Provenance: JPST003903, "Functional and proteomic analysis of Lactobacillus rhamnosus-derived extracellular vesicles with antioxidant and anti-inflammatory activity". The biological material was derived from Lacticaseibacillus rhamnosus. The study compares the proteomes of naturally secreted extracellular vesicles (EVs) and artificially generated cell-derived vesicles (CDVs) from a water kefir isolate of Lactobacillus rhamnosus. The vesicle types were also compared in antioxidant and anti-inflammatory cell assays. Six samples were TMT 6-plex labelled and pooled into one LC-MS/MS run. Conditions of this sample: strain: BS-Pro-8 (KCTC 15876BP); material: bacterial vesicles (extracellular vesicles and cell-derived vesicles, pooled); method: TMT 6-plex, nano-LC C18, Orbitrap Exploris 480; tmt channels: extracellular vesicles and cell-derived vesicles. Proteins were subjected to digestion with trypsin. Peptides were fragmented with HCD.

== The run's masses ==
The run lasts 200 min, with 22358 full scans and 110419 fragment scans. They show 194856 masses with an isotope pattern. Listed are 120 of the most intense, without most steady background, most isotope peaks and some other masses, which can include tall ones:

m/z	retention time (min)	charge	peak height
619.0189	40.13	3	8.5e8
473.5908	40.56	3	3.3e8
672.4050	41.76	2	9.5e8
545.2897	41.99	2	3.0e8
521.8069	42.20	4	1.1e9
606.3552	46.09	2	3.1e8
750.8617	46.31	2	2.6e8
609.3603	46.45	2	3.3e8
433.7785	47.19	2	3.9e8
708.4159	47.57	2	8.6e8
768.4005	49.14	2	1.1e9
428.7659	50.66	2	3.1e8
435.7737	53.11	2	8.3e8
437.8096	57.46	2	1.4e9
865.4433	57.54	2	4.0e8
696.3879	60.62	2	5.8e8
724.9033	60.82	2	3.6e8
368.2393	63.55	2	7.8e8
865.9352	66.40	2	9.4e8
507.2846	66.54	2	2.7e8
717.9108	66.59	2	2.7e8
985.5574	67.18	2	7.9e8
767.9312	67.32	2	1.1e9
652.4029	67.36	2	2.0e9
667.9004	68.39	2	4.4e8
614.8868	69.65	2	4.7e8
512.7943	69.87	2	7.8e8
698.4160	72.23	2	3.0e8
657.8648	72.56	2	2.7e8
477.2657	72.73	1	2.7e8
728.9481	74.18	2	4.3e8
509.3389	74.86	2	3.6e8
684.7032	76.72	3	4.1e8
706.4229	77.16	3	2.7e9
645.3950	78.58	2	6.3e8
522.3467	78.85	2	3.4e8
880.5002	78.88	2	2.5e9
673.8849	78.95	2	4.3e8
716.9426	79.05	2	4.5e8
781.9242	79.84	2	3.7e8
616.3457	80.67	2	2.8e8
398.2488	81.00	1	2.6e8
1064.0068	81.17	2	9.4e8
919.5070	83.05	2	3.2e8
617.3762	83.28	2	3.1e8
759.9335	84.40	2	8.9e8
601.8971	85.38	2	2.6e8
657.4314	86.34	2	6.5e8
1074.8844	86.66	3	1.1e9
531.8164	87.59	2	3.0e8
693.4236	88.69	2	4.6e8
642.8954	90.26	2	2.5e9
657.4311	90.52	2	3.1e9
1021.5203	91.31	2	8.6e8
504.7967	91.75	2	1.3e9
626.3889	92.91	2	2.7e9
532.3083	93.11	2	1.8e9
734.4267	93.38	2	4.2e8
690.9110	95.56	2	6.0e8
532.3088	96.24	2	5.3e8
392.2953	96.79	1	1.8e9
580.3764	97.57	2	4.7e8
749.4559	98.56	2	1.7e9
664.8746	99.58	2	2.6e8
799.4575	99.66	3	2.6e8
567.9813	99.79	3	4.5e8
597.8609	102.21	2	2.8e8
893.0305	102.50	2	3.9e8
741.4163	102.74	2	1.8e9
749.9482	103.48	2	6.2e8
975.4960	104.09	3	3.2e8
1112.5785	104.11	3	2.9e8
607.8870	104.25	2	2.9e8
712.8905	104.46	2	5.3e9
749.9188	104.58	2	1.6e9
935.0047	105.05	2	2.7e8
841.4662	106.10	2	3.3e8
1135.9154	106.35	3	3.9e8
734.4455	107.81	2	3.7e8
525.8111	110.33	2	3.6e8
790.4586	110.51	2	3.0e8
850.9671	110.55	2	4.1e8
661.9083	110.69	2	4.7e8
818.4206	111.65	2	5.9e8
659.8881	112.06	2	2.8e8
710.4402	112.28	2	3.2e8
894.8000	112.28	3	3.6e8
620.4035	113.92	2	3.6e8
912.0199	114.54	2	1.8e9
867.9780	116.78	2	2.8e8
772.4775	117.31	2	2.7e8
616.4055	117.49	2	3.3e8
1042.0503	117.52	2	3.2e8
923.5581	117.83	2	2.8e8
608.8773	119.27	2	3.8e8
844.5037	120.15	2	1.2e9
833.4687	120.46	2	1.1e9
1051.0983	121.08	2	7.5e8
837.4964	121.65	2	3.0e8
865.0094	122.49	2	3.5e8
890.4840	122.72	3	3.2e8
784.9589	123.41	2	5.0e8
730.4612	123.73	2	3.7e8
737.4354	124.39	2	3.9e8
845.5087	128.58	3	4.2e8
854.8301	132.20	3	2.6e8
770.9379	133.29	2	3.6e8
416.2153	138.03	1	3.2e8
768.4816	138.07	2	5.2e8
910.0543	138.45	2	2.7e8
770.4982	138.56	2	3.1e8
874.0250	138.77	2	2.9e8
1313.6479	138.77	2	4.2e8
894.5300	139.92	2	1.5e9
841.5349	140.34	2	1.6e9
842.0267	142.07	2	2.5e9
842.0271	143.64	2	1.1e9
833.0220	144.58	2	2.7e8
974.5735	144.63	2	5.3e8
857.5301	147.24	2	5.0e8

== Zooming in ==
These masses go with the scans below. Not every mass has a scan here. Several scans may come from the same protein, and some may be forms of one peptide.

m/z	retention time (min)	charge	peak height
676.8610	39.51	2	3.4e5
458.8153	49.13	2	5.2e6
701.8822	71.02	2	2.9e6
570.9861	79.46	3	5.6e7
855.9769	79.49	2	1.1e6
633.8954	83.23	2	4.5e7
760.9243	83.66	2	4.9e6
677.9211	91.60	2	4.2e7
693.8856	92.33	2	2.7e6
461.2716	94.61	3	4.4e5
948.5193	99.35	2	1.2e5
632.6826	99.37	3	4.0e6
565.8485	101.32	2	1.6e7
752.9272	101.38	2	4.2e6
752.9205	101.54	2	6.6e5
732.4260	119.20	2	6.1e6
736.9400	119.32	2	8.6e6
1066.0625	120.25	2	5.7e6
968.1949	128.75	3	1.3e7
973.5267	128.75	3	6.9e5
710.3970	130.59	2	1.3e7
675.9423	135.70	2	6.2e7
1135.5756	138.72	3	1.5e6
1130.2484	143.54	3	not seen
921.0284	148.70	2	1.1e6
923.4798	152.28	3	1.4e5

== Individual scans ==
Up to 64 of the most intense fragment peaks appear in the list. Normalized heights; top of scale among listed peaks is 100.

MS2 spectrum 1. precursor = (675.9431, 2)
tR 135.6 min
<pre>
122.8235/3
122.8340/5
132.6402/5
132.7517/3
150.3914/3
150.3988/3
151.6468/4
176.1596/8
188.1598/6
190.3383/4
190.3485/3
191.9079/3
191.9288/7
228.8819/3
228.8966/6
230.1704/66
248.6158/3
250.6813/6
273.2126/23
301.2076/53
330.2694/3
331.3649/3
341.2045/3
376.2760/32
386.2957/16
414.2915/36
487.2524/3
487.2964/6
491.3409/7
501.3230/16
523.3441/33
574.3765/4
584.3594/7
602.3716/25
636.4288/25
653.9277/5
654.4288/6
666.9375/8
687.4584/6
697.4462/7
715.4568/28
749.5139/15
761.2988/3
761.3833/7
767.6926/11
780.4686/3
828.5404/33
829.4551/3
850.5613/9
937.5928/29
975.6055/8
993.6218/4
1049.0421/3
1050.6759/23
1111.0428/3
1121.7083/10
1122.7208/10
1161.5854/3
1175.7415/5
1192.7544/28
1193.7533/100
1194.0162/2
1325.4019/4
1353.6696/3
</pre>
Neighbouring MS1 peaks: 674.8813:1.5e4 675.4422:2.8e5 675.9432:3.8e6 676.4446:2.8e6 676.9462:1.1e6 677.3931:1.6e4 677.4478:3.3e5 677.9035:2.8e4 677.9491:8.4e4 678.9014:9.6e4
Ions assigned:
- 376.2760: y1
- 523.3441: y2
- 636.4288: y3
- 749.5139: y4
- 850.5613: y5
- 937.5928: y6
- 1050.6759: y7
- 301.2076: b1
- 414.2915: b2
- 501.3230: b3
- 602.3716: b4
- 715.4568: b5
- 828.5404: b6
- 975.6055: b7
- 584.3594: b4-H2O
- 697.4462: b5-H2O
- 273.2126: a1
- 386.2957: a2
- 574.3765: a4
- 687.4584: a5
- 666.9375: parent-H2O 2+
- 230.1704: cleaved tag
Putative peptide: [TMT6plex]-AISTLLFK[TMT6plex] (99%)

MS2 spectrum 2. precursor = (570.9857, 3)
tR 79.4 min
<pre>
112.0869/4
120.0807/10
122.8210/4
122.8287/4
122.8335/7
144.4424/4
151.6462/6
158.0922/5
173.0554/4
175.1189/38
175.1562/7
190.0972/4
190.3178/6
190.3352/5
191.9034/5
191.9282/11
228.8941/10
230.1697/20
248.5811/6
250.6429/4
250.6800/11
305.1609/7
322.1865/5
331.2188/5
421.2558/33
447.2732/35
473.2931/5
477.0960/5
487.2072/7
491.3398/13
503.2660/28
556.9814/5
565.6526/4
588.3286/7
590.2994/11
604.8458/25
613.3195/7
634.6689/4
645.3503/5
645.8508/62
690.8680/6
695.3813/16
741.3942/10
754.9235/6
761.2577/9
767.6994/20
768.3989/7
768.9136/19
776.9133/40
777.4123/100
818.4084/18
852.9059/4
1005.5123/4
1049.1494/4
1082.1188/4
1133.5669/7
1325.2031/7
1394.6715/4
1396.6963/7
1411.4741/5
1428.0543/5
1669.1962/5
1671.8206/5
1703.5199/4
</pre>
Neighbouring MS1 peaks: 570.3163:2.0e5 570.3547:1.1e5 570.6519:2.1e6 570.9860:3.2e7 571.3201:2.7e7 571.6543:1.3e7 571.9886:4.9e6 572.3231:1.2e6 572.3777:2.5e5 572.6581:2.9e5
Ions assigned:
- 175.1189: y1
- 322.1865: y2
- 421.2558: y3
- 447.2732: y5 2+
- 604.8458: y8 2+
- 690.8680: y10 2+
- 331.2188: b1
- 503.2660: b3
- 590.2994: b4
- 818.4084: b6
- 645.8508: b8 2+
- 695.3813: b9 2+
- 768.9136: b10 2+
- 158.0922: y1-NH3
- 305.1609: y2-NH3
- 173.0554: int. GD
- 473.2931: int. DK[TMT6plex]
- 112.0869: R-NH3 immonium
- 120.0807: F immonium
- 230.1697: cleaved tag
Putative peptide: [TMT6plex]-TGDSLDK[TMT6plex]DVFR (99%)

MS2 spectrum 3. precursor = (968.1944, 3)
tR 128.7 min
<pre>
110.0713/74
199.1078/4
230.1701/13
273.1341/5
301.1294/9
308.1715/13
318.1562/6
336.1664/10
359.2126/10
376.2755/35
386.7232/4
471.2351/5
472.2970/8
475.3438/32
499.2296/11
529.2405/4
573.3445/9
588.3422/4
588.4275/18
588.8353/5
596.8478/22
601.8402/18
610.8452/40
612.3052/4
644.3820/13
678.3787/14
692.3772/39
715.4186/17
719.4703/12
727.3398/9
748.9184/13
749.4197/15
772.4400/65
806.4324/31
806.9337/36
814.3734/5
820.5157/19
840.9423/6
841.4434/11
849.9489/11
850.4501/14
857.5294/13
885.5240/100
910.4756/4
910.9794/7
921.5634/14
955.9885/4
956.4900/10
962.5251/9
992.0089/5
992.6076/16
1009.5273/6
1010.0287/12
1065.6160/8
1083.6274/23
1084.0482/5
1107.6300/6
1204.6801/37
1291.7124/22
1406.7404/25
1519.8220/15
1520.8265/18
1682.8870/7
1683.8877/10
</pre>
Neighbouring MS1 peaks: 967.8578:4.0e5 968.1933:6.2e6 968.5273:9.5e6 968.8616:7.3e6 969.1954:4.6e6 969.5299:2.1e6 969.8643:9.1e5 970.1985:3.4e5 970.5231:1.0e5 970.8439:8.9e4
Ions assigned:
- 376.2755: y1
- 475.3438: y2
- 588.4275: y3
- 719.4703: y4
- 820.5157: y5
- 921.5634: y6
- 992.6076: y7
- 1107.6300: y8
- 1204.6801: y9
- 1291.7124: y10
- 1406.7404: y11
- 1519.8220: y12
- 1682.8870: y13
- 910.4756: y14 2+
- 1009.5273: y16 2+
- 359.2126: b1
- 472.2970: b2
- 573.3445: b3
- 644.3820: b4
- 715.4186: b5
- 772.4400: b6
- 885.5240: b7
- 1083.6274: b9
- 610.8452: b10 2+
- 692.3772: b11 2+
- 748.9184: b12 2+
- 806.4324: b13 2+
- 849.9489: b14 2+
- 955.9885: b16 2+
- 1065.6160: b9-H2O
- 601.8402: b10-H2O 2+
- 840.9423: b14-H2O 2+
- 857.5294: a7
- 962.5251: parent-NH3 3+
- 199.1078: int. PT
- 273.1341: int. HY-CO
- 301.1294: int. HY
- 318.1562: int. PTH-H2O
- 336.1664: int. PTH
- 499.2296: int. PTHY
- 529.2405: int. HYID
- 727.3398: int. PTHYID
- 110.0713: H immonium
- 230.1701: cleaved tag
- 749.4197: b12 2+ M+1
- 806.9337: b13 2+ M+1
- 841.4434: b14-H2O 2+ M+1
- 850.4501: b14 2+ M+1
- 910.9794: y14 2+ M+1
- 1010.0287: y16 2+ M+1
- 1520.8265: y12 M+1
- 1683.8877: y13 M+1
Putative peptide: [TMT6plex]-ELTAAGIPTHYIDSPDATTMIVK[TMT6plex] (99%)

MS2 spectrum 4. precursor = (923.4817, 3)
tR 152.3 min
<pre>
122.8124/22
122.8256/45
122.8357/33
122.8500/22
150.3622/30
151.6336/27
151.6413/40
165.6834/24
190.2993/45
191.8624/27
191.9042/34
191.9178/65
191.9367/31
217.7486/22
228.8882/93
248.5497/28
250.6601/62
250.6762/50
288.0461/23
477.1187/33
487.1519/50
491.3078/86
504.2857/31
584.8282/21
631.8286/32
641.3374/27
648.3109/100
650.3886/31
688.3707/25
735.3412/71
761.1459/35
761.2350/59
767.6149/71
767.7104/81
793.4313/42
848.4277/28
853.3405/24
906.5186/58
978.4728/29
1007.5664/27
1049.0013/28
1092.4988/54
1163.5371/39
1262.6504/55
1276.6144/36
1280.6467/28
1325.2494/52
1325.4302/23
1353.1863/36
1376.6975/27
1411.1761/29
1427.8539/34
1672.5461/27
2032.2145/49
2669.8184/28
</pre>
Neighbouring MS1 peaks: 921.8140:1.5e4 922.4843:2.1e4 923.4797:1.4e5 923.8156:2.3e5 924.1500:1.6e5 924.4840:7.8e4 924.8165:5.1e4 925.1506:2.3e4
Ions assigned:
- 648.3109: y5
- 735.3412: y6
- 848.4277: y7
- 1092.4988: y9
- 1163.5371: y10
- 1276.6144: y11
- 793.4313: b5
- 906.5186: b6
- 1007.5664: b7
- 1280.6467: b10
- 1262.6504: b10-H2O
Putative peptide: [TMT6plex]-LEYGTLTDGTLVLADELSPDNFR (90%)

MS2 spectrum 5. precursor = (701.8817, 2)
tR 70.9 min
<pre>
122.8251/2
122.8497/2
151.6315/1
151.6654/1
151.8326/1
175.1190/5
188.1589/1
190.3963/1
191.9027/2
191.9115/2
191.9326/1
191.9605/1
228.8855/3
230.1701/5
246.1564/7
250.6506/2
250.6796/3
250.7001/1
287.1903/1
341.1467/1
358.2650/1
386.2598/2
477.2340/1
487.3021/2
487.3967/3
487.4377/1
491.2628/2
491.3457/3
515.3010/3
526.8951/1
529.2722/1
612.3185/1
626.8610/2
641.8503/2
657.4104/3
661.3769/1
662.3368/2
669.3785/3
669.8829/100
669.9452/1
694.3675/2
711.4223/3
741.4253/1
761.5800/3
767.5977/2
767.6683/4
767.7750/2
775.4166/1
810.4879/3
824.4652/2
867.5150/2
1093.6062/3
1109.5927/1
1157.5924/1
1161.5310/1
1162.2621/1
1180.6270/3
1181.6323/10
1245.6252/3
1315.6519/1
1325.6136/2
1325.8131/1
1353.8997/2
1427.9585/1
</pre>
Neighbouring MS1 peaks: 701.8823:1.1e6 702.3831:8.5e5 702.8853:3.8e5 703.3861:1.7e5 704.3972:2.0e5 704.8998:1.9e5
Ions assigned:
- 175.1190: y1
- 246.1564: y2
- 529.2722: y5
- 741.4253: y7
- 287.1903: b1
- 386.2598: b2
- 515.3010: b3
- 662.3368: b4
- 775.4166: b5
- 1157.5924: b9
- 824.4652: y8-CH4SO
- 711.4223: b5-CH4SO
- 810.4879: b6-CH4SO
- 867.5150: b7-CH4SO
- 1093.6062: b9-CH4SO
- 358.2650: a2
- 487.3021: a3
- 669.8829: parent-CH4SO 2+
- 230.1701: cleaved tag
Putative peptide: [TMT6plex]-GVEM[Oxidation]IVGPEAR (90%)

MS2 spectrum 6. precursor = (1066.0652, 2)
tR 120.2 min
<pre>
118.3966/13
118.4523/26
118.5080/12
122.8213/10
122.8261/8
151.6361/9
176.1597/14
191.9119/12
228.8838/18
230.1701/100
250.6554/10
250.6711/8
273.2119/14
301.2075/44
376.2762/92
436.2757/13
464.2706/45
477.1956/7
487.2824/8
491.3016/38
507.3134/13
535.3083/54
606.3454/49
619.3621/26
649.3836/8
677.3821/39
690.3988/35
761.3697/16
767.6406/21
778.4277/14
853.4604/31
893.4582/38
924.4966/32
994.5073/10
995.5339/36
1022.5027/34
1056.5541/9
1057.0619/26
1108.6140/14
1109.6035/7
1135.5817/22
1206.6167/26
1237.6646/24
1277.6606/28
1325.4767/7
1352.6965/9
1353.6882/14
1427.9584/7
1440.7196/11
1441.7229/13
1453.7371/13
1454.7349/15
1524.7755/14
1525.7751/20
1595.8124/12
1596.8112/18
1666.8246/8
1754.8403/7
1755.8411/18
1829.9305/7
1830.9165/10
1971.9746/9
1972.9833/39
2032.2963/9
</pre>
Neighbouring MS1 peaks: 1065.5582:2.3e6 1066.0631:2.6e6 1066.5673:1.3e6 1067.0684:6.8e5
Ions assigned:
- 376.2762: y1
- 491.3016: y2
- 619.3621: y3
- 690.3988: y4
- 853.4604: y5
- 924.4966: y6
- 995.5339: y7
- 1108.6140: y8
- 1237.6646: y9
- 1352.6965: y10
- 1453.7371: y11
- 1524.7755: y12
- 1595.8124: y13
- 1829.9305: y15
- 301.2075: b1
- 464.2706: b2
- 535.3083: b3
- 606.3454: b4
- 677.3821: b5
- 778.4277: b6
- 893.4582: b7
- 1022.5027: b8
- 1135.5817: b9
- 1206.6167: b10
- 1277.6606: b11
- 1440.7196: b12
- 1754.8403: b15
- 273.2119: a1
- 436.2757: a2
- 507.3134: a3
- 649.3836: a5
- 994.5073: a8
- 1056.5541: parent-H2O 2+
- 230.1701: cleaved tag
- 1057.0619: parent-H2O 2+ M+1
- 1353.6882: y10 M+1
- 1441.7229: b12 M+1
- 1454.7349: y11 M+1
- 1525.7751: y12 M+1
- 1596.8112: y13 M+1
- 1755.8411: b15 M+1
Putative peptide: [TMT6plex]-AYAAATDEIAAYAQDK[TMT6plex] isolated at M+1 (99%)

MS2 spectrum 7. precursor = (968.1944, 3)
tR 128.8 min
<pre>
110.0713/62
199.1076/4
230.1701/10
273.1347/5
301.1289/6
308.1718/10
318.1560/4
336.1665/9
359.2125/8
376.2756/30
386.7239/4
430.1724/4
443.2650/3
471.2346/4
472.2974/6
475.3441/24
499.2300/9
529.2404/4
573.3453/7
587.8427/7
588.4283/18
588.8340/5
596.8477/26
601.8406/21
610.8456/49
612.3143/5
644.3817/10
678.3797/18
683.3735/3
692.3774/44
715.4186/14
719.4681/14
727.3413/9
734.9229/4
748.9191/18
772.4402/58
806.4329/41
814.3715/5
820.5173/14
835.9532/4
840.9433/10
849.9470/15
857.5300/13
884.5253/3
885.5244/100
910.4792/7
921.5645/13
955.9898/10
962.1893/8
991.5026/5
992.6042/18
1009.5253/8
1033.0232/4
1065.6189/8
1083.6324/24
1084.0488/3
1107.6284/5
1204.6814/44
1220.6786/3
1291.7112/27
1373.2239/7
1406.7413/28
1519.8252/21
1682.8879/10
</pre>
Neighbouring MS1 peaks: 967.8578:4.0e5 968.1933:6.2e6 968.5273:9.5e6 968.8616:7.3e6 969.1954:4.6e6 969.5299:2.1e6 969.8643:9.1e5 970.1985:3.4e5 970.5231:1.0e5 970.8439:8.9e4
Same precursor as scan 3 and at about the same time. Shared peaks include scan 3's y8, y9, y10, y11, y12, y13, y14 2+ and y16 2+.
Ions assigned:
- 376.2756: y1
- 475.3441: y2
- 588.4283: y3
- 719.4681: y4
- 820.5173: y5
- 921.5645: y6
- 992.6042: y7
- 1107.6284: y8
- 1204.6814: y9
- 1291.7112: y10
- 1406.7413: y11
- 1519.8252: y12
- 1682.8879: y13
- 910.4792: y14 2+
- 1009.5253: y16 2+
- 359.2125: b1
- 472.2974: b2
- 573.3453: b3
- 644.3817: b4
- 715.4186: b5
- 772.4402: b6
- 885.5244: b7
- 1083.6324: b9
- 1220.6786: b10
- 610.8456: b10 2+
- 692.3774: b11 2+
- 748.9191: b12 2+
- 806.4329: b13 2+
- 849.9470: b14 2+
- 955.9898: b16 2+
- 991.5026: b17 2+
- 1065.6189: b9-H2O
- 601.8406: b10-H2O 2+
- 683.3735: b11-H2O 2+
- 840.9433: b14-H2O 2+
- 1033.0232: b18-H2O 2+
- 857.5300: a7
- 962.1893: parent-H2O 3+
- 199.1076: int. PT
- 273.1347: int. HY-CO
- 301.1289: int. HY
- 318.1560: int. PTH-H2O
- 336.1665: int. PTH
- 499.2300: int. PTHY
- 529.2404: int. HYID
- 612.3143: int. PTHYI
- 727.3413: int. PTHYID
- 110.0713: H immonium
- 230.1701: cleaved tag
Putative peptide: [TMT6plex]-ELTAAGIPTHYIDSPDATTMIVK[TMT6plex] (99%)

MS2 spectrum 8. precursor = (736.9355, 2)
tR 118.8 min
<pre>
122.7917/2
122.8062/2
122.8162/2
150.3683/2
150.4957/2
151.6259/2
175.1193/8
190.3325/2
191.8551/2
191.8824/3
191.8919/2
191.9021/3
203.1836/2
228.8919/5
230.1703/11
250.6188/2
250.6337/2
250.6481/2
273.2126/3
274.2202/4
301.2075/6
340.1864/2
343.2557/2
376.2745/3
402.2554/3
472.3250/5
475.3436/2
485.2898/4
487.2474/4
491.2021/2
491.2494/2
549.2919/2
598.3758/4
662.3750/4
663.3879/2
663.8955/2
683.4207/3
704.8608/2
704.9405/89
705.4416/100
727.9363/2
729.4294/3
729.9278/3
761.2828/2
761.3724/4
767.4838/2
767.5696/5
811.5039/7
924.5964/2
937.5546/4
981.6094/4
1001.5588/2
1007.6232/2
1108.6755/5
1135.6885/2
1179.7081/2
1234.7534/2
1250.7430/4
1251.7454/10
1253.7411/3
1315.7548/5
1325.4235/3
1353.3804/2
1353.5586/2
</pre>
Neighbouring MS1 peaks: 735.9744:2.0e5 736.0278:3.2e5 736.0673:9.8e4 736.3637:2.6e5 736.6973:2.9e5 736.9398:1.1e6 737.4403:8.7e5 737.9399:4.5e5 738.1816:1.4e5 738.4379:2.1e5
Ions assigned:
- 175.1193: y1
- 472.3250: y4
- 811.5039: y7
- 924.5964: y8
- 301.2075: b1
- 402.2554: b2
- 549.2919: b3
- 662.3750: b4
- 1001.5588: b7
- 1007.6232: y9-CH4SO
- 1108.6755: y10-CH4SO
- 485.2898: b3-CH4SO
- 598.3758: b4-CH4SO
- 937.5546: b7-CH4SO
- 1135.6885: b9-CH4SO
- 273.2126: a1
- 704.9405: parent-CH4SO 2+
- 727.9363: parent-H2O 2+
- 230.1703: cleaved tag
- 705.4416: parent-CH4SO 2+ M+1
Putative peptide: [TMT6plex]-ATM[Oxidation]LPLEVVVR (90%)

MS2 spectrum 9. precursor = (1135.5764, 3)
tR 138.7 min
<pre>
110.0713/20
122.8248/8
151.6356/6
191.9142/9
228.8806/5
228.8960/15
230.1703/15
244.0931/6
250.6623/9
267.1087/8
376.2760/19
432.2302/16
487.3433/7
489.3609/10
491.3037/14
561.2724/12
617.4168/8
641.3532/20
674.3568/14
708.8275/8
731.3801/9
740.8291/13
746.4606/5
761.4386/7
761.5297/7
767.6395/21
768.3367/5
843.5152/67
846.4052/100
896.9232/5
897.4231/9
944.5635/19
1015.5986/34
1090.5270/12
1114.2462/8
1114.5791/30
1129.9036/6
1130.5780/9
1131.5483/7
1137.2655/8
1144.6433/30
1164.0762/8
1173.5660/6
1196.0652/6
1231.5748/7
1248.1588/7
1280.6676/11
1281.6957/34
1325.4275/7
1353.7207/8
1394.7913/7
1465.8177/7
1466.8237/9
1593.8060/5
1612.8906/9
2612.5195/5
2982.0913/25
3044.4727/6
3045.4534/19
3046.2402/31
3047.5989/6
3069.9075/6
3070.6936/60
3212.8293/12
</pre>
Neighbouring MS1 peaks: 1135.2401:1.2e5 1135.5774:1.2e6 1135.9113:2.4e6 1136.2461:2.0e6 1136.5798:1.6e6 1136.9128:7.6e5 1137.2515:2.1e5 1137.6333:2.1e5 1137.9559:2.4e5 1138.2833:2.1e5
Ions assigned:
- 376.2760: y1
- 489.3609: y2
- 617.4168: y3
- 746.4606: y4
- 843.5152: y5
- 944.5635: y6
- 1015.5986: y7
- 1144.6433: y8
- 1281.6957: y9
- 641.3532: y9 2+
- 1394.7913: y10
- 1465.8177: y11
- 1612.8906: y12
- 432.2302: b2
- 561.2724: b3
- 674.3568: b4
- 731.3801: b5
- 846.4052: b6
- 1090.5270: b8
- 1173.5660: b9-CH4SO
- 1114.2462: parent-CH4SO 3+
- 1129.9036: parent-NH3 3+
- 244.0931: int. NE
- 267.1087: int. HE
- 110.0713: H immonium
- 230.1703: cleaved tag
- 1114.5791: parent-CH4SO 3+ M+1
- 1466.8237: y11 M+1
Putative peptide: [TMT6plex]-SDELGDPFM[Oxidation]NEAQIFALHEATPEQLK[TMT6plex] (99%)

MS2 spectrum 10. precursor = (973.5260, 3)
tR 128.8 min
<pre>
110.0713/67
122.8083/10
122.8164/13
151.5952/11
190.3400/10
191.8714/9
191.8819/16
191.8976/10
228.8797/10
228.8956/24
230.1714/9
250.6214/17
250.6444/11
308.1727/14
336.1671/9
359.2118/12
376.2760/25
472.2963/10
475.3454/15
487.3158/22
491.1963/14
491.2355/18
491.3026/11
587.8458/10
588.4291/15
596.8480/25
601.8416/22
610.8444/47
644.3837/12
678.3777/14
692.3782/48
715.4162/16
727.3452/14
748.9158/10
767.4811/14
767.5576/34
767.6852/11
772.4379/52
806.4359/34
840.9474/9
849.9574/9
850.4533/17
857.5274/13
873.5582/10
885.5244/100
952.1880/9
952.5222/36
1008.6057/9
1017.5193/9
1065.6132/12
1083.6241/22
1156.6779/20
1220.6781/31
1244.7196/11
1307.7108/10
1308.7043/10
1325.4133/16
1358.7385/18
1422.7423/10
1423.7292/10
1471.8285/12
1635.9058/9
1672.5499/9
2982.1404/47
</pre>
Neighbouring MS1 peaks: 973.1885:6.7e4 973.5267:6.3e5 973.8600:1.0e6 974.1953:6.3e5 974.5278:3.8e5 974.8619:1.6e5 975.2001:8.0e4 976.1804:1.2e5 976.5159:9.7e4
Relative to scan 3, this peptide measures about 15.99 Da heavier. Recurring here: that scan's b10 2+, b11 2+, b12 2+, b13 2+, b14 2+, y1, y2 and y3. Moved by the same mass, divided by the ion's charge: that scan's y7 to 1008.6057, y10 to 1307.7108, y11 to 1422.7423, y16 2+ to 1017.5193.
Ions assigned:
- 376.2760: y1
- 475.3454: y2
- 588.4291: y3
- 1008.6057: y7
- 1307.7108: y10
- 1422.7423: y11
- 1017.5193: y16 2+
- 359.2118: b1
- 472.2963: b2
- 644.3837: b4
- 715.4162: b5
- 772.4379: b6
- 885.5244: b7
- 1083.6241: b9
- 1220.6781: b10
- 610.8444: b10 2+
- 692.3782: b11 2+
- 748.9158: b12 2+
- 806.4359: b13 2+
- 849.9574: b14 2+
- 873.5582: y6-CH4SO
- 1156.6779: y9-CH4SO
- 1358.7385: y11-CH4SO
- 1471.8285: y12-CH4SO
- 1065.6132: b9-H2O
- 601.8416: b10-H2O 2+
- 840.9474: b14-H2O 2+
- 857.5274: a7
- 952.1880: parent-CH4SO 3+
- 336.1671: int. PTH
- 727.3452: int. PTHYID
- 110.0713: H immonium
- 230.1714: cleaved tag
- 850.4533: b14 2+ M+1
- 1308.7043: y10 M+1
Putative peptide: [TMT6plex]-ELTAAGIPTHYIDSPDATTM[Oxidation]IVK[TMT6plex] (99%)

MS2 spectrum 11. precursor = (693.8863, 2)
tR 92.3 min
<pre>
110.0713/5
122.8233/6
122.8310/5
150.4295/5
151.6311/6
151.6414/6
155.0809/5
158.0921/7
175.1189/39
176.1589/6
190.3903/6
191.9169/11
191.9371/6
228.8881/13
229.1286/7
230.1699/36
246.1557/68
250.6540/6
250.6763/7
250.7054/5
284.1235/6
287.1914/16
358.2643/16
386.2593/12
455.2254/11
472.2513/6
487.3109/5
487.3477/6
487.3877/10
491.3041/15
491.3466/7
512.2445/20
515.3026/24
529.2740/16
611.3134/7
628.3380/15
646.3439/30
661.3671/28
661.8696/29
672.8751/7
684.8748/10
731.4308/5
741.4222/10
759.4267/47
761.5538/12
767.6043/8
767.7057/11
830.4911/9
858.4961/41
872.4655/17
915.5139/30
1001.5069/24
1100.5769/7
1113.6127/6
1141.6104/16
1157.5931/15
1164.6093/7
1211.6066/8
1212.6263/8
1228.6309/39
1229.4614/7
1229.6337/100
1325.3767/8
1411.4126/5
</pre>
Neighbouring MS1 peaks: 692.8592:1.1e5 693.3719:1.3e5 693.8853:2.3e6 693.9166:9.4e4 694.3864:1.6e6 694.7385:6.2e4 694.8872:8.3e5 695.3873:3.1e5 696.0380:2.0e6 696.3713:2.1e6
Against scan 5, the neutral mass is about 15.99 Da lighter. The peaks in common include that scan's b1, b2, b3, y1, y2, y5 and y7. Shifted by that mass: that scan's b4 to 646.3439, b5 to 759.4267, b9 to 1141.6104.
Ions assigned:
- 175.1189: y1
- 246.1557: y2
- 472.2513: y4
- 529.2740: y5
- 628.3380: y6
- 741.4222: y7
- 872.4655: y8
- 1001.5069: y9
- 1100.5769: y10
- 287.1914: b1
- 386.2593: b2
- 515.3026: b3
- 646.3439: b4
- 759.4267: b5
- 858.4961: b6
- 915.5139: b7
- 1141.6104: b9
- 158.0921: y1-NH3
- 229.1286: y2-NH3
- 455.2254: y4-NH3
- 512.2445: y5-NH3
- 611.3134: y6-NH3
- 358.2643: a2
- 487.3109: a3
- 731.4308: a5
- 1113.6127: a9
- 684.8748: parent-H2O 2+
- 155.0809: int. GP
- 284.1235: int. GPE
- 230.1699: cleaved tag
Putative peptide: [TMT6plex]-GVEMIVGPEAR (99%)

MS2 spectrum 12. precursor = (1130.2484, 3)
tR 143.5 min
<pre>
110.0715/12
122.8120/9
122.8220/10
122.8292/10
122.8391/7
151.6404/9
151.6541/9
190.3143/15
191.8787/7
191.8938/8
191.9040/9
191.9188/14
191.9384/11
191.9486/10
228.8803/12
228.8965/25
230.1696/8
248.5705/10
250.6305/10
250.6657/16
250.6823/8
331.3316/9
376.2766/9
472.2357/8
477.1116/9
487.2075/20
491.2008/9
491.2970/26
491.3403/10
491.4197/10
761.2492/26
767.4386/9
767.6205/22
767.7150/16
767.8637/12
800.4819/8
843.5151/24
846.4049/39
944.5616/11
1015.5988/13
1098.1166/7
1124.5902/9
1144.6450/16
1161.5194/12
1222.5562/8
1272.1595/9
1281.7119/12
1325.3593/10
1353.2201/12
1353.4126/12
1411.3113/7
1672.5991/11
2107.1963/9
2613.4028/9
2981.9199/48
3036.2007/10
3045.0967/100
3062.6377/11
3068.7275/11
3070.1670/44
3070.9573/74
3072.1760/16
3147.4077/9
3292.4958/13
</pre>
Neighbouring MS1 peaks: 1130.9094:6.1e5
Against scan 9, the neutral mass is about 15.98 Da lighter. Recurring here: that scan's b6, y1, y5, y6, y7, y8 and y9.
Ions assigned:
- 376.2766: y1
- 843.5151: y5
- 944.5616: y6
- 1015.5988: y7
- 1144.6450: y8
- 1281.7119: y9
- 1272.1595: y20 2+
- 846.4049: b6
- 110.0715: H immonium
- 230.1696: cleaved tag
Putative peptide: [TMT6plex]-SDELGDPFMNEAQIFALHEATPEQLK[TMT6plex] (90%)

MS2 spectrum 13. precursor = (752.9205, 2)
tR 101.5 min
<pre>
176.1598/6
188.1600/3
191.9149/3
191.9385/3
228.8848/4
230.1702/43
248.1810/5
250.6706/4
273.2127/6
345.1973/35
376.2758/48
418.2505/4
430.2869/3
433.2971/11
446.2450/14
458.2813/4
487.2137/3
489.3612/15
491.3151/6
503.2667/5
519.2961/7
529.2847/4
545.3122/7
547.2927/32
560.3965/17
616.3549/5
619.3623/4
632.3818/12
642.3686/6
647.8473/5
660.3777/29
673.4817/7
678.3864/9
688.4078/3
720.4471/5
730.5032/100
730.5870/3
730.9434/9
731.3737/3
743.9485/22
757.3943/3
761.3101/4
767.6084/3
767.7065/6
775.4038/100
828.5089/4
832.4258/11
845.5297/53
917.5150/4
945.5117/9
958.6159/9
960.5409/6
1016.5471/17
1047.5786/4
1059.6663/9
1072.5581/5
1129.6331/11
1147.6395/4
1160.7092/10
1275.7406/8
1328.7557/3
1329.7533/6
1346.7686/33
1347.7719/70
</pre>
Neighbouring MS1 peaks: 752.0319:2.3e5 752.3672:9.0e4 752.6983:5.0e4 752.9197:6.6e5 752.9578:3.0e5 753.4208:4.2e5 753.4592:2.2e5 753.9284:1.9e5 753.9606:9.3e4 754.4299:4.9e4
Ions assigned:
- 376.2758: y1
- 433.2971: y2
- 619.3623: y4
- 960.5409: y7
- 1047.5786: y8
- 345.1973: b1
- 458.2813: b2
- 545.3122: b3
- 642.3686: b4
- 1072.5581: b8
- 430.2869: a2
- 230.1702: cleaved tag
Putative peptide: [TMT6plex]-DISPLMADGK[TMT6plex] (90%)

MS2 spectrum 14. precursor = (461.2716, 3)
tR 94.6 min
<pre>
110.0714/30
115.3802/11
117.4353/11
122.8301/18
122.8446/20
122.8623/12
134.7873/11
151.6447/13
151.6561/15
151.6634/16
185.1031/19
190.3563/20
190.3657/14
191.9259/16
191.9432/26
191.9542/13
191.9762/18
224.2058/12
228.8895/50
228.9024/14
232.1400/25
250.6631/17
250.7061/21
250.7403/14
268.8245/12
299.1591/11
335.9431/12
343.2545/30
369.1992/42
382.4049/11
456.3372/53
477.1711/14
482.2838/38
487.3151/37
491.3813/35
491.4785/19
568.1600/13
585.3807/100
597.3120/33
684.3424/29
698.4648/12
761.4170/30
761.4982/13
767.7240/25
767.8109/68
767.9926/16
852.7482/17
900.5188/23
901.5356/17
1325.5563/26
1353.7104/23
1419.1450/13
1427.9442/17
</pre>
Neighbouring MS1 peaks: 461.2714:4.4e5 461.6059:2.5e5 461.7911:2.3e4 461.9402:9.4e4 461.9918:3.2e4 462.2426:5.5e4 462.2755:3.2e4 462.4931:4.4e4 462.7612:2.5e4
Ions assigned:
- 232.1400: y2
- 369.1992: y3
- 185.1031: y3 2+
- 482.2838: y4
- 597.3120: y5
- 299.1591: y5 2+
- 684.3424: y6
- 343.2545: b1
- 456.3372: b2
- 585.3807: b3
- 698.4648: b4
- 900.5188: b6
- 110.0714: H immonium
Putative peptide: [TMT6plex]-LIELSDLHGR (99%)

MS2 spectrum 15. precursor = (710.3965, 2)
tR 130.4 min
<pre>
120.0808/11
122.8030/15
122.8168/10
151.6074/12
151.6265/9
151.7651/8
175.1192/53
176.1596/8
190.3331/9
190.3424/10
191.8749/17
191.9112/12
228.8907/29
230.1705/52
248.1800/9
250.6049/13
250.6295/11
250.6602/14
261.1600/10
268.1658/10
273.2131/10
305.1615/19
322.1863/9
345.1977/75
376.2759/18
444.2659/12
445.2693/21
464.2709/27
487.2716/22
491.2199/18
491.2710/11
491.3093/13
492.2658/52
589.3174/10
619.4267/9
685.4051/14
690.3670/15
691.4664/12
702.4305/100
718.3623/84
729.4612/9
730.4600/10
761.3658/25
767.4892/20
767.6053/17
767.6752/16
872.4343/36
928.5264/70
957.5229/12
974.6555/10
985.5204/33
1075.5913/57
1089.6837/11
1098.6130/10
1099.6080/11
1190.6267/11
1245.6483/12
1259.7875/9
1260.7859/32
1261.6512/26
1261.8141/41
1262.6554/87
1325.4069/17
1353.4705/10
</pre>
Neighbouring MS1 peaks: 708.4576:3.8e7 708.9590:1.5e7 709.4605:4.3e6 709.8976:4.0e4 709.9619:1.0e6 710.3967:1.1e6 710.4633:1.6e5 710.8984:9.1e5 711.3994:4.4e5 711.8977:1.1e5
Ions assigned:
- 175.1192: y1
- 322.1863: y2
- 702.4305: y6
- 928.5264: y8
- 1075.5913: y9
- 345.1977: b1
- 492.2658: b2
- 589.3174: b3
- 718.3623: b4
- 872.4343: b6
- 985.5204: b7
- 1098.6130: b8
- 305.1615: y2-NH3
- 685.4051: y6-NH3
- 464.2709: a2
- 690.3670: a4
- 957.5229: a7
- 261.1600: int. IF
- 268.1658: int. PGI
- 120.0808: F immonium
- 230.1705: cleaved tag
- 1099.6080: b8 M+1
Putative peptide: [TMT6plex]-DFPEPGIIFR (99%)

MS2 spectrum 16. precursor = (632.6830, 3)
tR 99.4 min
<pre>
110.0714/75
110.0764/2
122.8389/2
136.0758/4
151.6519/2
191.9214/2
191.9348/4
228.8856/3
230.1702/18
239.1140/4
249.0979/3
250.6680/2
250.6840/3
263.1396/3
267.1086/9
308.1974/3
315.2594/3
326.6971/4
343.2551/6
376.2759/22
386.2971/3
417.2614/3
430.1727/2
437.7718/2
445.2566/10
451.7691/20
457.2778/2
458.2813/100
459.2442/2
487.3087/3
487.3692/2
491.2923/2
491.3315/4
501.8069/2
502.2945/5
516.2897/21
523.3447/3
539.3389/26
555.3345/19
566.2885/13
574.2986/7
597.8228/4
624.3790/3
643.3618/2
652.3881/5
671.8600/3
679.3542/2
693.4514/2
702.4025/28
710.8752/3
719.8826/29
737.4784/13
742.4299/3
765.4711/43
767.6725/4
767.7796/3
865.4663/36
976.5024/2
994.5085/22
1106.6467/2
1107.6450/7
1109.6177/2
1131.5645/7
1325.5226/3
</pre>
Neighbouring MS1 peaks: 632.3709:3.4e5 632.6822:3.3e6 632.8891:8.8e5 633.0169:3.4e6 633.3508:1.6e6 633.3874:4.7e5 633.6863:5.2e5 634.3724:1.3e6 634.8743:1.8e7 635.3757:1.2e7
Ions assigned:
- 376.2759: y1
- 539.3389: y2
- 702.4025: y3
- 865.4663: y4
- 994.5085: y5
- 1131.5645: y6
- 566.2885: y6 2+
- 719.8826: y9 2+
- 343.2551: b1
- 458.2813: b2
- 555.3345: b3
- 652.3881: b4
- 765.4711: b5
- 451.7691: b6 2+
- 516.2897: b7 2+
- 597.8228: b8 2+
- 679.3542: b9 2+
- 976.5024: y5-H2O
- 710.8752: y9-H2O 2+
- 315.2594: a1
- 737.4784: a5
- 239.1140: int. HE-CO
- 249.0979: int. HE-H2O
- 267.1086: int. HE
- 308.1974: int. PPI
- 430.1727: int. HEY
- 445.2566: int. PPIH
- 574.2986: int. PPIHE
- 110.0714: H immonium
- 136.0758: Y immonium
- 230.1702: cleaved tag
Putative peptide: [TMT6plex]-LDPPIHEYYYK[TMT6plex] (99%)

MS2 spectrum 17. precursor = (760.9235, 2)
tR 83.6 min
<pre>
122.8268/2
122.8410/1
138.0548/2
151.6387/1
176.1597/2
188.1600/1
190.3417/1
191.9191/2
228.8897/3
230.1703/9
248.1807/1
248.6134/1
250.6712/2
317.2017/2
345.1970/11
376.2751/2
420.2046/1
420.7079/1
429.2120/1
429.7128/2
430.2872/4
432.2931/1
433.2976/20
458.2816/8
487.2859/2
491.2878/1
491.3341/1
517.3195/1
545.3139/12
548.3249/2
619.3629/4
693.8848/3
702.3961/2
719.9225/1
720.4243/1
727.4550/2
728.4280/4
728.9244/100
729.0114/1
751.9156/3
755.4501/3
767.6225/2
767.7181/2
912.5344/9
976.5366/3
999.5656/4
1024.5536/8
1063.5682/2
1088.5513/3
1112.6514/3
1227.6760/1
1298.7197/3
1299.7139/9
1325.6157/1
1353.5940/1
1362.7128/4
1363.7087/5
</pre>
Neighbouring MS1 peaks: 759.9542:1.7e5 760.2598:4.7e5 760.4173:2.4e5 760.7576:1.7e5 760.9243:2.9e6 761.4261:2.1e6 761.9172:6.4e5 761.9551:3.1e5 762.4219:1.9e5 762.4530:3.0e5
Relative to scan 13, the neutral mass is about 16.01 Da heavier. Shared peaks include that scan's b1, b2, b3, y1, y2 and y4. Moved by the same mass: that scan's b8 to 1088.5513, y7 to 976.5366, y8 to 1063.5682.
Ions assigned:
- 376.2751: y1
- 433.2976: y2
- 548.3249: y3
- 619.3629: y4
- 976.5366: y7
- 1063.5682: y8
- 345.1970: b1
- 458.2816: b2
- 545.3139: b3
- 755.4501: b5
- 1088.5513: b8
- 702.3961: y5-CH4SO
- 912.5344: y7-CH4SO
- 999.5656: y8-CH4SO
- 1112.6514: y9-CH4SO
- 1024.5536: b8-CH4SO
- 317.2017: a1
- 430.2872: a2
- 517.3195: a3
- 727.4550: a5
- 728.9244: parent-CH4SO 2+
- 751.9156: parent-H2O 2+
- 230.1703: cleaved tag
Putative peptide: [TMT6plex]-DISPLM[Oxidation]ADGK[TMT6plex] (99%)

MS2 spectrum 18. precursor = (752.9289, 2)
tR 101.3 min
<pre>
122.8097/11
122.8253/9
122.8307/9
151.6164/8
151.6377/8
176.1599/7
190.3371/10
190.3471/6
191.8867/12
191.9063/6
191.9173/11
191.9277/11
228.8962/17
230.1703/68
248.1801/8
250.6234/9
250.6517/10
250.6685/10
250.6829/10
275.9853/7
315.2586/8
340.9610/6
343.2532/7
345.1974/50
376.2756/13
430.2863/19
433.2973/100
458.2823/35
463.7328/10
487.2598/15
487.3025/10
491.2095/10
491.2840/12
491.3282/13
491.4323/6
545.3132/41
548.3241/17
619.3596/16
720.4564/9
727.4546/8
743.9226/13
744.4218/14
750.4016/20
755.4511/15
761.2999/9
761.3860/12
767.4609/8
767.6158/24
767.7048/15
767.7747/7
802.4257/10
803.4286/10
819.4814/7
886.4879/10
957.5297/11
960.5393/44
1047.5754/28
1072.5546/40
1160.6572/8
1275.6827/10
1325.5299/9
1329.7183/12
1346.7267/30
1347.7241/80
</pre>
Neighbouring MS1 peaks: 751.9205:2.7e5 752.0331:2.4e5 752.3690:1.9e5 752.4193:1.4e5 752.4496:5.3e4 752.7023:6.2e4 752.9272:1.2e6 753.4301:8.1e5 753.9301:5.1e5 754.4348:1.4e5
Same precursor as scan 13 and at about the same time. Shared peaks include scan 13's b2, b3, b8, y1, y2, y4, y7 and y8.
Ions assigned:
- 376.2756: y1
- 433.2973: y2
- 548.3241: y3
- 619.3596: y4
- 750.4016: y5
- 960.5393: y7
- 1047.5754: y8
- 1160.6572: y9
- 345.1974: b1
- 458.2823: b2
- 545.3132: b3
- 755.4511: b5
- 886.4879: b6
- 957.5297: b7
- 1072.5546: b8
- 430.2863: a2
- 727.4546: a5
- 743.9226: parent-H2O 2+
- 230.1703: cleaved tag
- 744.4218: parent-H2O 2+ M+1
Putative peptide: [TMT6plex]-DISPLMADGK[TMT6plex] (99%)

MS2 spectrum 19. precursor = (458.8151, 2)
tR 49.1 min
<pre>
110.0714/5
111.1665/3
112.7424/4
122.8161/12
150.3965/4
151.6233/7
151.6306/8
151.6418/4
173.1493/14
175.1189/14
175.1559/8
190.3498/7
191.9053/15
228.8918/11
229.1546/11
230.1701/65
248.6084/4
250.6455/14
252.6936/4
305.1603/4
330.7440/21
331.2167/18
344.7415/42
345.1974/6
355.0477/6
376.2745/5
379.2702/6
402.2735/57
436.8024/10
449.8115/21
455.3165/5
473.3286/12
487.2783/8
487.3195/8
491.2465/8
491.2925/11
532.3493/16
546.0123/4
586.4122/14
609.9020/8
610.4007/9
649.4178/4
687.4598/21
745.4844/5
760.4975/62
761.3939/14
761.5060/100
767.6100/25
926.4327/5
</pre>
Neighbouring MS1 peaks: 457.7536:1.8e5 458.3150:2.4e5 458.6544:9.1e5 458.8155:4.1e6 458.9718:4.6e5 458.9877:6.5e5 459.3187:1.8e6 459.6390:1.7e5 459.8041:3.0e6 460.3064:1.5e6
Ions assigned: none
Putative peptide: no peptide assigned

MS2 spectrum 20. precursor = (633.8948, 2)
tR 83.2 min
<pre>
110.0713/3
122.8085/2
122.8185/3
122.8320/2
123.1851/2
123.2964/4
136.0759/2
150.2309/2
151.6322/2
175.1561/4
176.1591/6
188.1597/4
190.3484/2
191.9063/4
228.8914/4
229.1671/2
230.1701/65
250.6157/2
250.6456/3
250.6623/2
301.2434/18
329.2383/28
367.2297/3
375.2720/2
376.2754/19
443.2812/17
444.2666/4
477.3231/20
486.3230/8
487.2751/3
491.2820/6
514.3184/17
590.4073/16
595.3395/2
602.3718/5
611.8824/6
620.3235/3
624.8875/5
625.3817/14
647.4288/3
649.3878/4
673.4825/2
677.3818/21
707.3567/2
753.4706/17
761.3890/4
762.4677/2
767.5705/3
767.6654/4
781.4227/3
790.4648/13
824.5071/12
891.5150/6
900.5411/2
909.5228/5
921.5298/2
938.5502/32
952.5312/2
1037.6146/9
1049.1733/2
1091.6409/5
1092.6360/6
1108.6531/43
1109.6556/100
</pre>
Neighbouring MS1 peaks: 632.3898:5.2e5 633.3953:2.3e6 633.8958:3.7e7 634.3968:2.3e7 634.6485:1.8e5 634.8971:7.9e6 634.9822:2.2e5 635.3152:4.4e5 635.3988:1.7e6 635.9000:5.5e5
Ions assigned:
- 376.2754: y1
- 477.3231: y2
- 590.4073: y3
- 753.4706: y4
- 824.5071: y5
- 938.5502: y6
- 329.2383: b1
- 443.2812: b2
- 514.3184: b3
- 677.3818: b4
- 790.4648: b5
- 891.5150: b6
- 921.5298: y6-NH3
- 301.2434: a1
- 486.3230: a3
- 649.3878: a4
- 762.4677: a5
- 624.8875: parent-H2O 2+
- 625.3817: parent-NH3 2+
- 136.0759: Y immonium
- 230.1701: cleaved tag
Putative peptide: [TMT6plex]-VNAYLTK[TMT6plex] (99%)

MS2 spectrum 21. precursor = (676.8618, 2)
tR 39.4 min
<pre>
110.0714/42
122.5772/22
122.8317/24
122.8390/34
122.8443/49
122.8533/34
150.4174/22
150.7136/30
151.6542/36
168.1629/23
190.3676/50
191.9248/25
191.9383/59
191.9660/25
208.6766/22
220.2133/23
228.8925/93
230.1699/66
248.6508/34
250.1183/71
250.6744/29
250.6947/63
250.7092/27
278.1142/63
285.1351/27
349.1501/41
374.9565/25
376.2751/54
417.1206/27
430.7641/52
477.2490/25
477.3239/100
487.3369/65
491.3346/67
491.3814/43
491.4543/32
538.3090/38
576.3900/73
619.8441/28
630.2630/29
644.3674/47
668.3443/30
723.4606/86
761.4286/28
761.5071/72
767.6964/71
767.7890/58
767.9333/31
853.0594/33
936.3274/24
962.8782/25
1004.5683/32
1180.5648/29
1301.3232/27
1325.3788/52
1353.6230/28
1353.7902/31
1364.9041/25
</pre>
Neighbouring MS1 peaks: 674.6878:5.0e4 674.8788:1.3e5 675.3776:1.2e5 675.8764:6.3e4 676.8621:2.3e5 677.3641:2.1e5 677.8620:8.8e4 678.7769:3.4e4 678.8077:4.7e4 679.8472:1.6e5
Ions assigned:
- 376.2751: y1
- 477.3239: y2
- 576.3900: y3
- 723.4606: y4
- 430.7641: y5 2+
- 1004.5683: y7
- 538.3090: y8 2+
- 619.8441: y9 2+
- 278.1142: b2
- 349.1501: b3
- 630.2630: b6
- 250.1183: a2
- 668.3443: parent-NH3 2+
- 110.0714: H immonium
- 230.1699: cleaved tag
Putative peptide: NYASGHFVTK[TMT6plex] (99%)

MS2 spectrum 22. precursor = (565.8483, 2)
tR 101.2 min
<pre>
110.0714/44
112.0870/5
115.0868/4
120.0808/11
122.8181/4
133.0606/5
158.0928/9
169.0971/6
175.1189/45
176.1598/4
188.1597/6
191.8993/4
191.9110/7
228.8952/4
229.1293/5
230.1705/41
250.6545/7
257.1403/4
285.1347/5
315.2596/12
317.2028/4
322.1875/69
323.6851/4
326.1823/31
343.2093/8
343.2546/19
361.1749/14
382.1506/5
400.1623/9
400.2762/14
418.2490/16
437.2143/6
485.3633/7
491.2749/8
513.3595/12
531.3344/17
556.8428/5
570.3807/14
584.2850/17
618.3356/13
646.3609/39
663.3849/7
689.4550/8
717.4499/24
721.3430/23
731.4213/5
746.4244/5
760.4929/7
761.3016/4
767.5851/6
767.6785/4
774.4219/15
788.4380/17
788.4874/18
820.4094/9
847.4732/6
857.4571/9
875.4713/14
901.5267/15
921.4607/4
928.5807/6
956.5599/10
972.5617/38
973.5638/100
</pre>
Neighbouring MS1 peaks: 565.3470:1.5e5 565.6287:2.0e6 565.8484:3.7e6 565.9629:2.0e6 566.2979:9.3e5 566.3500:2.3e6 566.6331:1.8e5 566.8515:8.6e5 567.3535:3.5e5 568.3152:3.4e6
Ions assigned:
- 175.1189: y1
- 343.2093: y3
- 618.3356: y6
- 731.4213: y7
- 788.4380: y8
- 343.2546: b1
- 400.2762: b2
- 513.3595: b3
- 570.3807: b4
- 717.4499: b5
- 788.4874: b6
- 158.0928: y1-NH3
- 229.1293: y2-NH3
- 326.1823: y3-NH3
- 315.2596: a1
- 485.3633: a3
- 689.4550: a5
- 760.4929: a6
- 556.8428: parent-H2O 2+
- 112.0870: R-NH3 immonium
- 120.0808: F immonium
- 230.1705: cleaved tag
Putative peptide: [TMT6plex]-LGIGFAPAR (99%)
Probable co-eluting peptide: [TMT6plex]-STLDQTVHFDFR [z=3] - y2 322.1875, b2 418.2490, y3 437.2143, b3 531.3344, y4 584.2850, b4 646.3609, y5 721.3430, b5 774.4219, y6 820.4094, b6 875.4713, y7 921.4607

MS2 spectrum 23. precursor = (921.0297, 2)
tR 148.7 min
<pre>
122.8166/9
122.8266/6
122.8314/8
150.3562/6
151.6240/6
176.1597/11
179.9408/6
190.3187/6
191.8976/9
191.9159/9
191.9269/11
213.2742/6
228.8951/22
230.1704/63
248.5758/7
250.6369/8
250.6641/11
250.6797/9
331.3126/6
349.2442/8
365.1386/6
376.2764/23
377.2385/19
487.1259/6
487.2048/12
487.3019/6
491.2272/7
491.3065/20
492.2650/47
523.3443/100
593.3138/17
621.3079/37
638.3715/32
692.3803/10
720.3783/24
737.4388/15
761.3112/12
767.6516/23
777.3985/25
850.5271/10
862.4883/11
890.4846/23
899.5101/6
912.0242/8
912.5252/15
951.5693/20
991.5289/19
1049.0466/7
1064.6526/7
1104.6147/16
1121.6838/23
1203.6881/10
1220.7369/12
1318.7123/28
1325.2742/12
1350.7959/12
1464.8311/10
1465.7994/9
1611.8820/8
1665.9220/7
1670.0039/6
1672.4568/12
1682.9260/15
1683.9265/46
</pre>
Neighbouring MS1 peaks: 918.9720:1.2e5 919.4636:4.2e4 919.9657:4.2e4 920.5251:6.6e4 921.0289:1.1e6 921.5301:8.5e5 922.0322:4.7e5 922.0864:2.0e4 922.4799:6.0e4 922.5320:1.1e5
Ions assigned:
- 376.2764: y1
- 523.3443: y2
- 638.3715: y3
- 737.4388: y4
- 850.5271: y5
- 951.5693: y6
- 1064.6526: y7
- 1121.6838: y8
- 1220.7369: y9
- 1464.8311: y11
- 377.2385: b1
- 492.2650: b2
- 621.3079: b3
- 720.3783: b4
- 777.3985: b5
- 890.4846: b6
- 991.5289: b7
- 1104.6147: b8
- 1203.6881: b9
- 1318.7123: b10
- 349.2442: a1
- 593.3138: a3
- 692.3803: a4
- 862.4883: a6
- 912.0242: parent-H2O 2+
- 230.1704: cleaved tag
- 912.5252: parent-H2O 2+ M+1
Putative peptide: [TMT6plex]-FDEVGITLVDFK[TMT6plex] (99%)

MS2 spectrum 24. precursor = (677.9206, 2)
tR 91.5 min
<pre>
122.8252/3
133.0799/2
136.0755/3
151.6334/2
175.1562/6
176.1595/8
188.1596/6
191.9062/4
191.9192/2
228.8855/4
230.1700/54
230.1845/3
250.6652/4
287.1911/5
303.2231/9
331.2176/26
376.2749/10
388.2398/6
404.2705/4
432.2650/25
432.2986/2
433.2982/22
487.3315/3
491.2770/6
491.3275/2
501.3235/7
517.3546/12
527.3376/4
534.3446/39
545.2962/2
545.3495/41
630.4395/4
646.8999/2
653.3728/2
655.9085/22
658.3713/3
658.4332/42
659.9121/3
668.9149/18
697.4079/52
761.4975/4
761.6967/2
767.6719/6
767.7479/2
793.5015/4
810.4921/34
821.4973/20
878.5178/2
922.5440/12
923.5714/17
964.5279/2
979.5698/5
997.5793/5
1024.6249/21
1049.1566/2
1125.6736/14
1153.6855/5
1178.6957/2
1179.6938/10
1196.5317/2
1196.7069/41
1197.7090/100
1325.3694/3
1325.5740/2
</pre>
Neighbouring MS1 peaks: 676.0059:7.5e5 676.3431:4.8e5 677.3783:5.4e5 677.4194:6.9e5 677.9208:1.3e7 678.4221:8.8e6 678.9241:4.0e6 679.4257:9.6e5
Ions assigned:
- 376.2749: y1
- 433.2982: y2
- 534.3446: y3
- 697.4079: y4
- 810.4921: y5
- 923.5714: y6
- 1024.6249: y7
- 331.2176: b1
- 432.2650: b2
- 545.3495: b3
- 658.4332: b4
- 821.4973: b5
- 922.5440: b6
- 979.5698: b7
- 527.3376: b3-H2O
- 303.2231: a1
- 404.2705: a2
- 517.3546: a3
- 630.4395: a4
- 793.5015: a5
- 668.9149: parent-H2O 2+
- 136.0755: Y immonium
- 230.1700: cleaved tag
Putative peptide: [TMT6plex]-TTLLYTGK[TMT6plex] (99%)

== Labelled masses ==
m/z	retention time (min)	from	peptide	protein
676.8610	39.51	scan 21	NYASGHFVTK[TMT6plex]	purC
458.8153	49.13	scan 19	unknown	-
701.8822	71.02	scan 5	[TMT6plex]-GVEM[Oxidation]IVGPEAR	apt
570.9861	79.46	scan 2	[TMT6plex]-TGDSLDK[TMT6plex]DVFR	purC
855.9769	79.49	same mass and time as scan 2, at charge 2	[TMT6plex]-TGDSLDK[TMT6plex]DVFR	purC
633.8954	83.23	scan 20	[TMT6plex]-VNAYLTK[TMT6plex]	purC
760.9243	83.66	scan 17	[TMT6plex]-DISPLM[Oxidation]ADGK[TMT6plex]	apt
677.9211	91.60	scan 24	[TMT6plex]-TTLLYTGK[TMT6plex]	purC
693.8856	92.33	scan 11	[TMT6plex]-GVEMIVGPEAR	apt
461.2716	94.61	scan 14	[TMT6plex]-LIELSDLHGR	apt
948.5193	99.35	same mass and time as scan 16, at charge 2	[TMT6plex]-LDPPIHEYYYK[TMT6plex]	purC
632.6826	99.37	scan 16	[TMT6plex]-LDPPIHEYYYK[TMT6plex]	purC
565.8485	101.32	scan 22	[TMT6plex]-LGIGFAPAR	apt
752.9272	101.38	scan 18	[TMT6plex]-DISPLMADGK[TMT6plex]	apt
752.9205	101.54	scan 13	[TMT6plex]-DISPLMADGK[TMT6plex]	apt
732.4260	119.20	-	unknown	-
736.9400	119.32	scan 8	[TMT6plex]-ATM[Oxidation]LPLEVVVR	purC
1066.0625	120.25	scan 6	[TMT6plex]-AYAAATDEIAAYAQDK[TMT6plex] isolated at M+1	apt
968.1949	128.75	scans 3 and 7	[TMT6plex]-ELTAAGIPTHYIDSPDATTMIVK[TMT6plex]	purC
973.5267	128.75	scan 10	[TMT6plex]-ELTAAGIPTHYIDSPDATTM[Oxidation]IVK[TMT6plex]	purC
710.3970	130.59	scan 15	[TMT6plex]-DFPEPGIIFR	apt
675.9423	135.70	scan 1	[TMT6plex]-AISTLLFK[TMT6plex]	purC
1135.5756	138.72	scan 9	[TMT6plex]-SDELGDPFM[Oxidation]NEAQIFALHEATPEQLK[TMT6plex]	purC
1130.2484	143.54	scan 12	[TMT6plex]-SDELGDPFMNEAQIFALHEATPEQLK[TMT6plex]	purC
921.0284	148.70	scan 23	[TMT6plex]-FDEVGITLVDFK[TMT6plex]	purC
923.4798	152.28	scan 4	[TMT6plex]-LEYGTLTDGTLVLADELSPDNFR	purC

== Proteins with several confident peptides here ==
- Scans 1, 2, 3, 4, 7, 8, 9, 10, 12, 16, 20, 21, 23 and 24: 11 peptides of Phosphoribosylaminoimidazole-succinocarboxamide synthase (purC, A0A0D6UCX2). These scans cover residues 5-12, 53-83, 85-105, 114-150, 159-165, 167-201 and 207-217 of its 242 residues.
- Scans 5, 6, 11, 13, 14, 15, 17, 18 and 22: 6 peptides of Adenine phosphoribosyltransferase (apt, A0AAQ2MYP3). These scans cover residues 14-60, 72-80 and 149-158 of its 175 residues.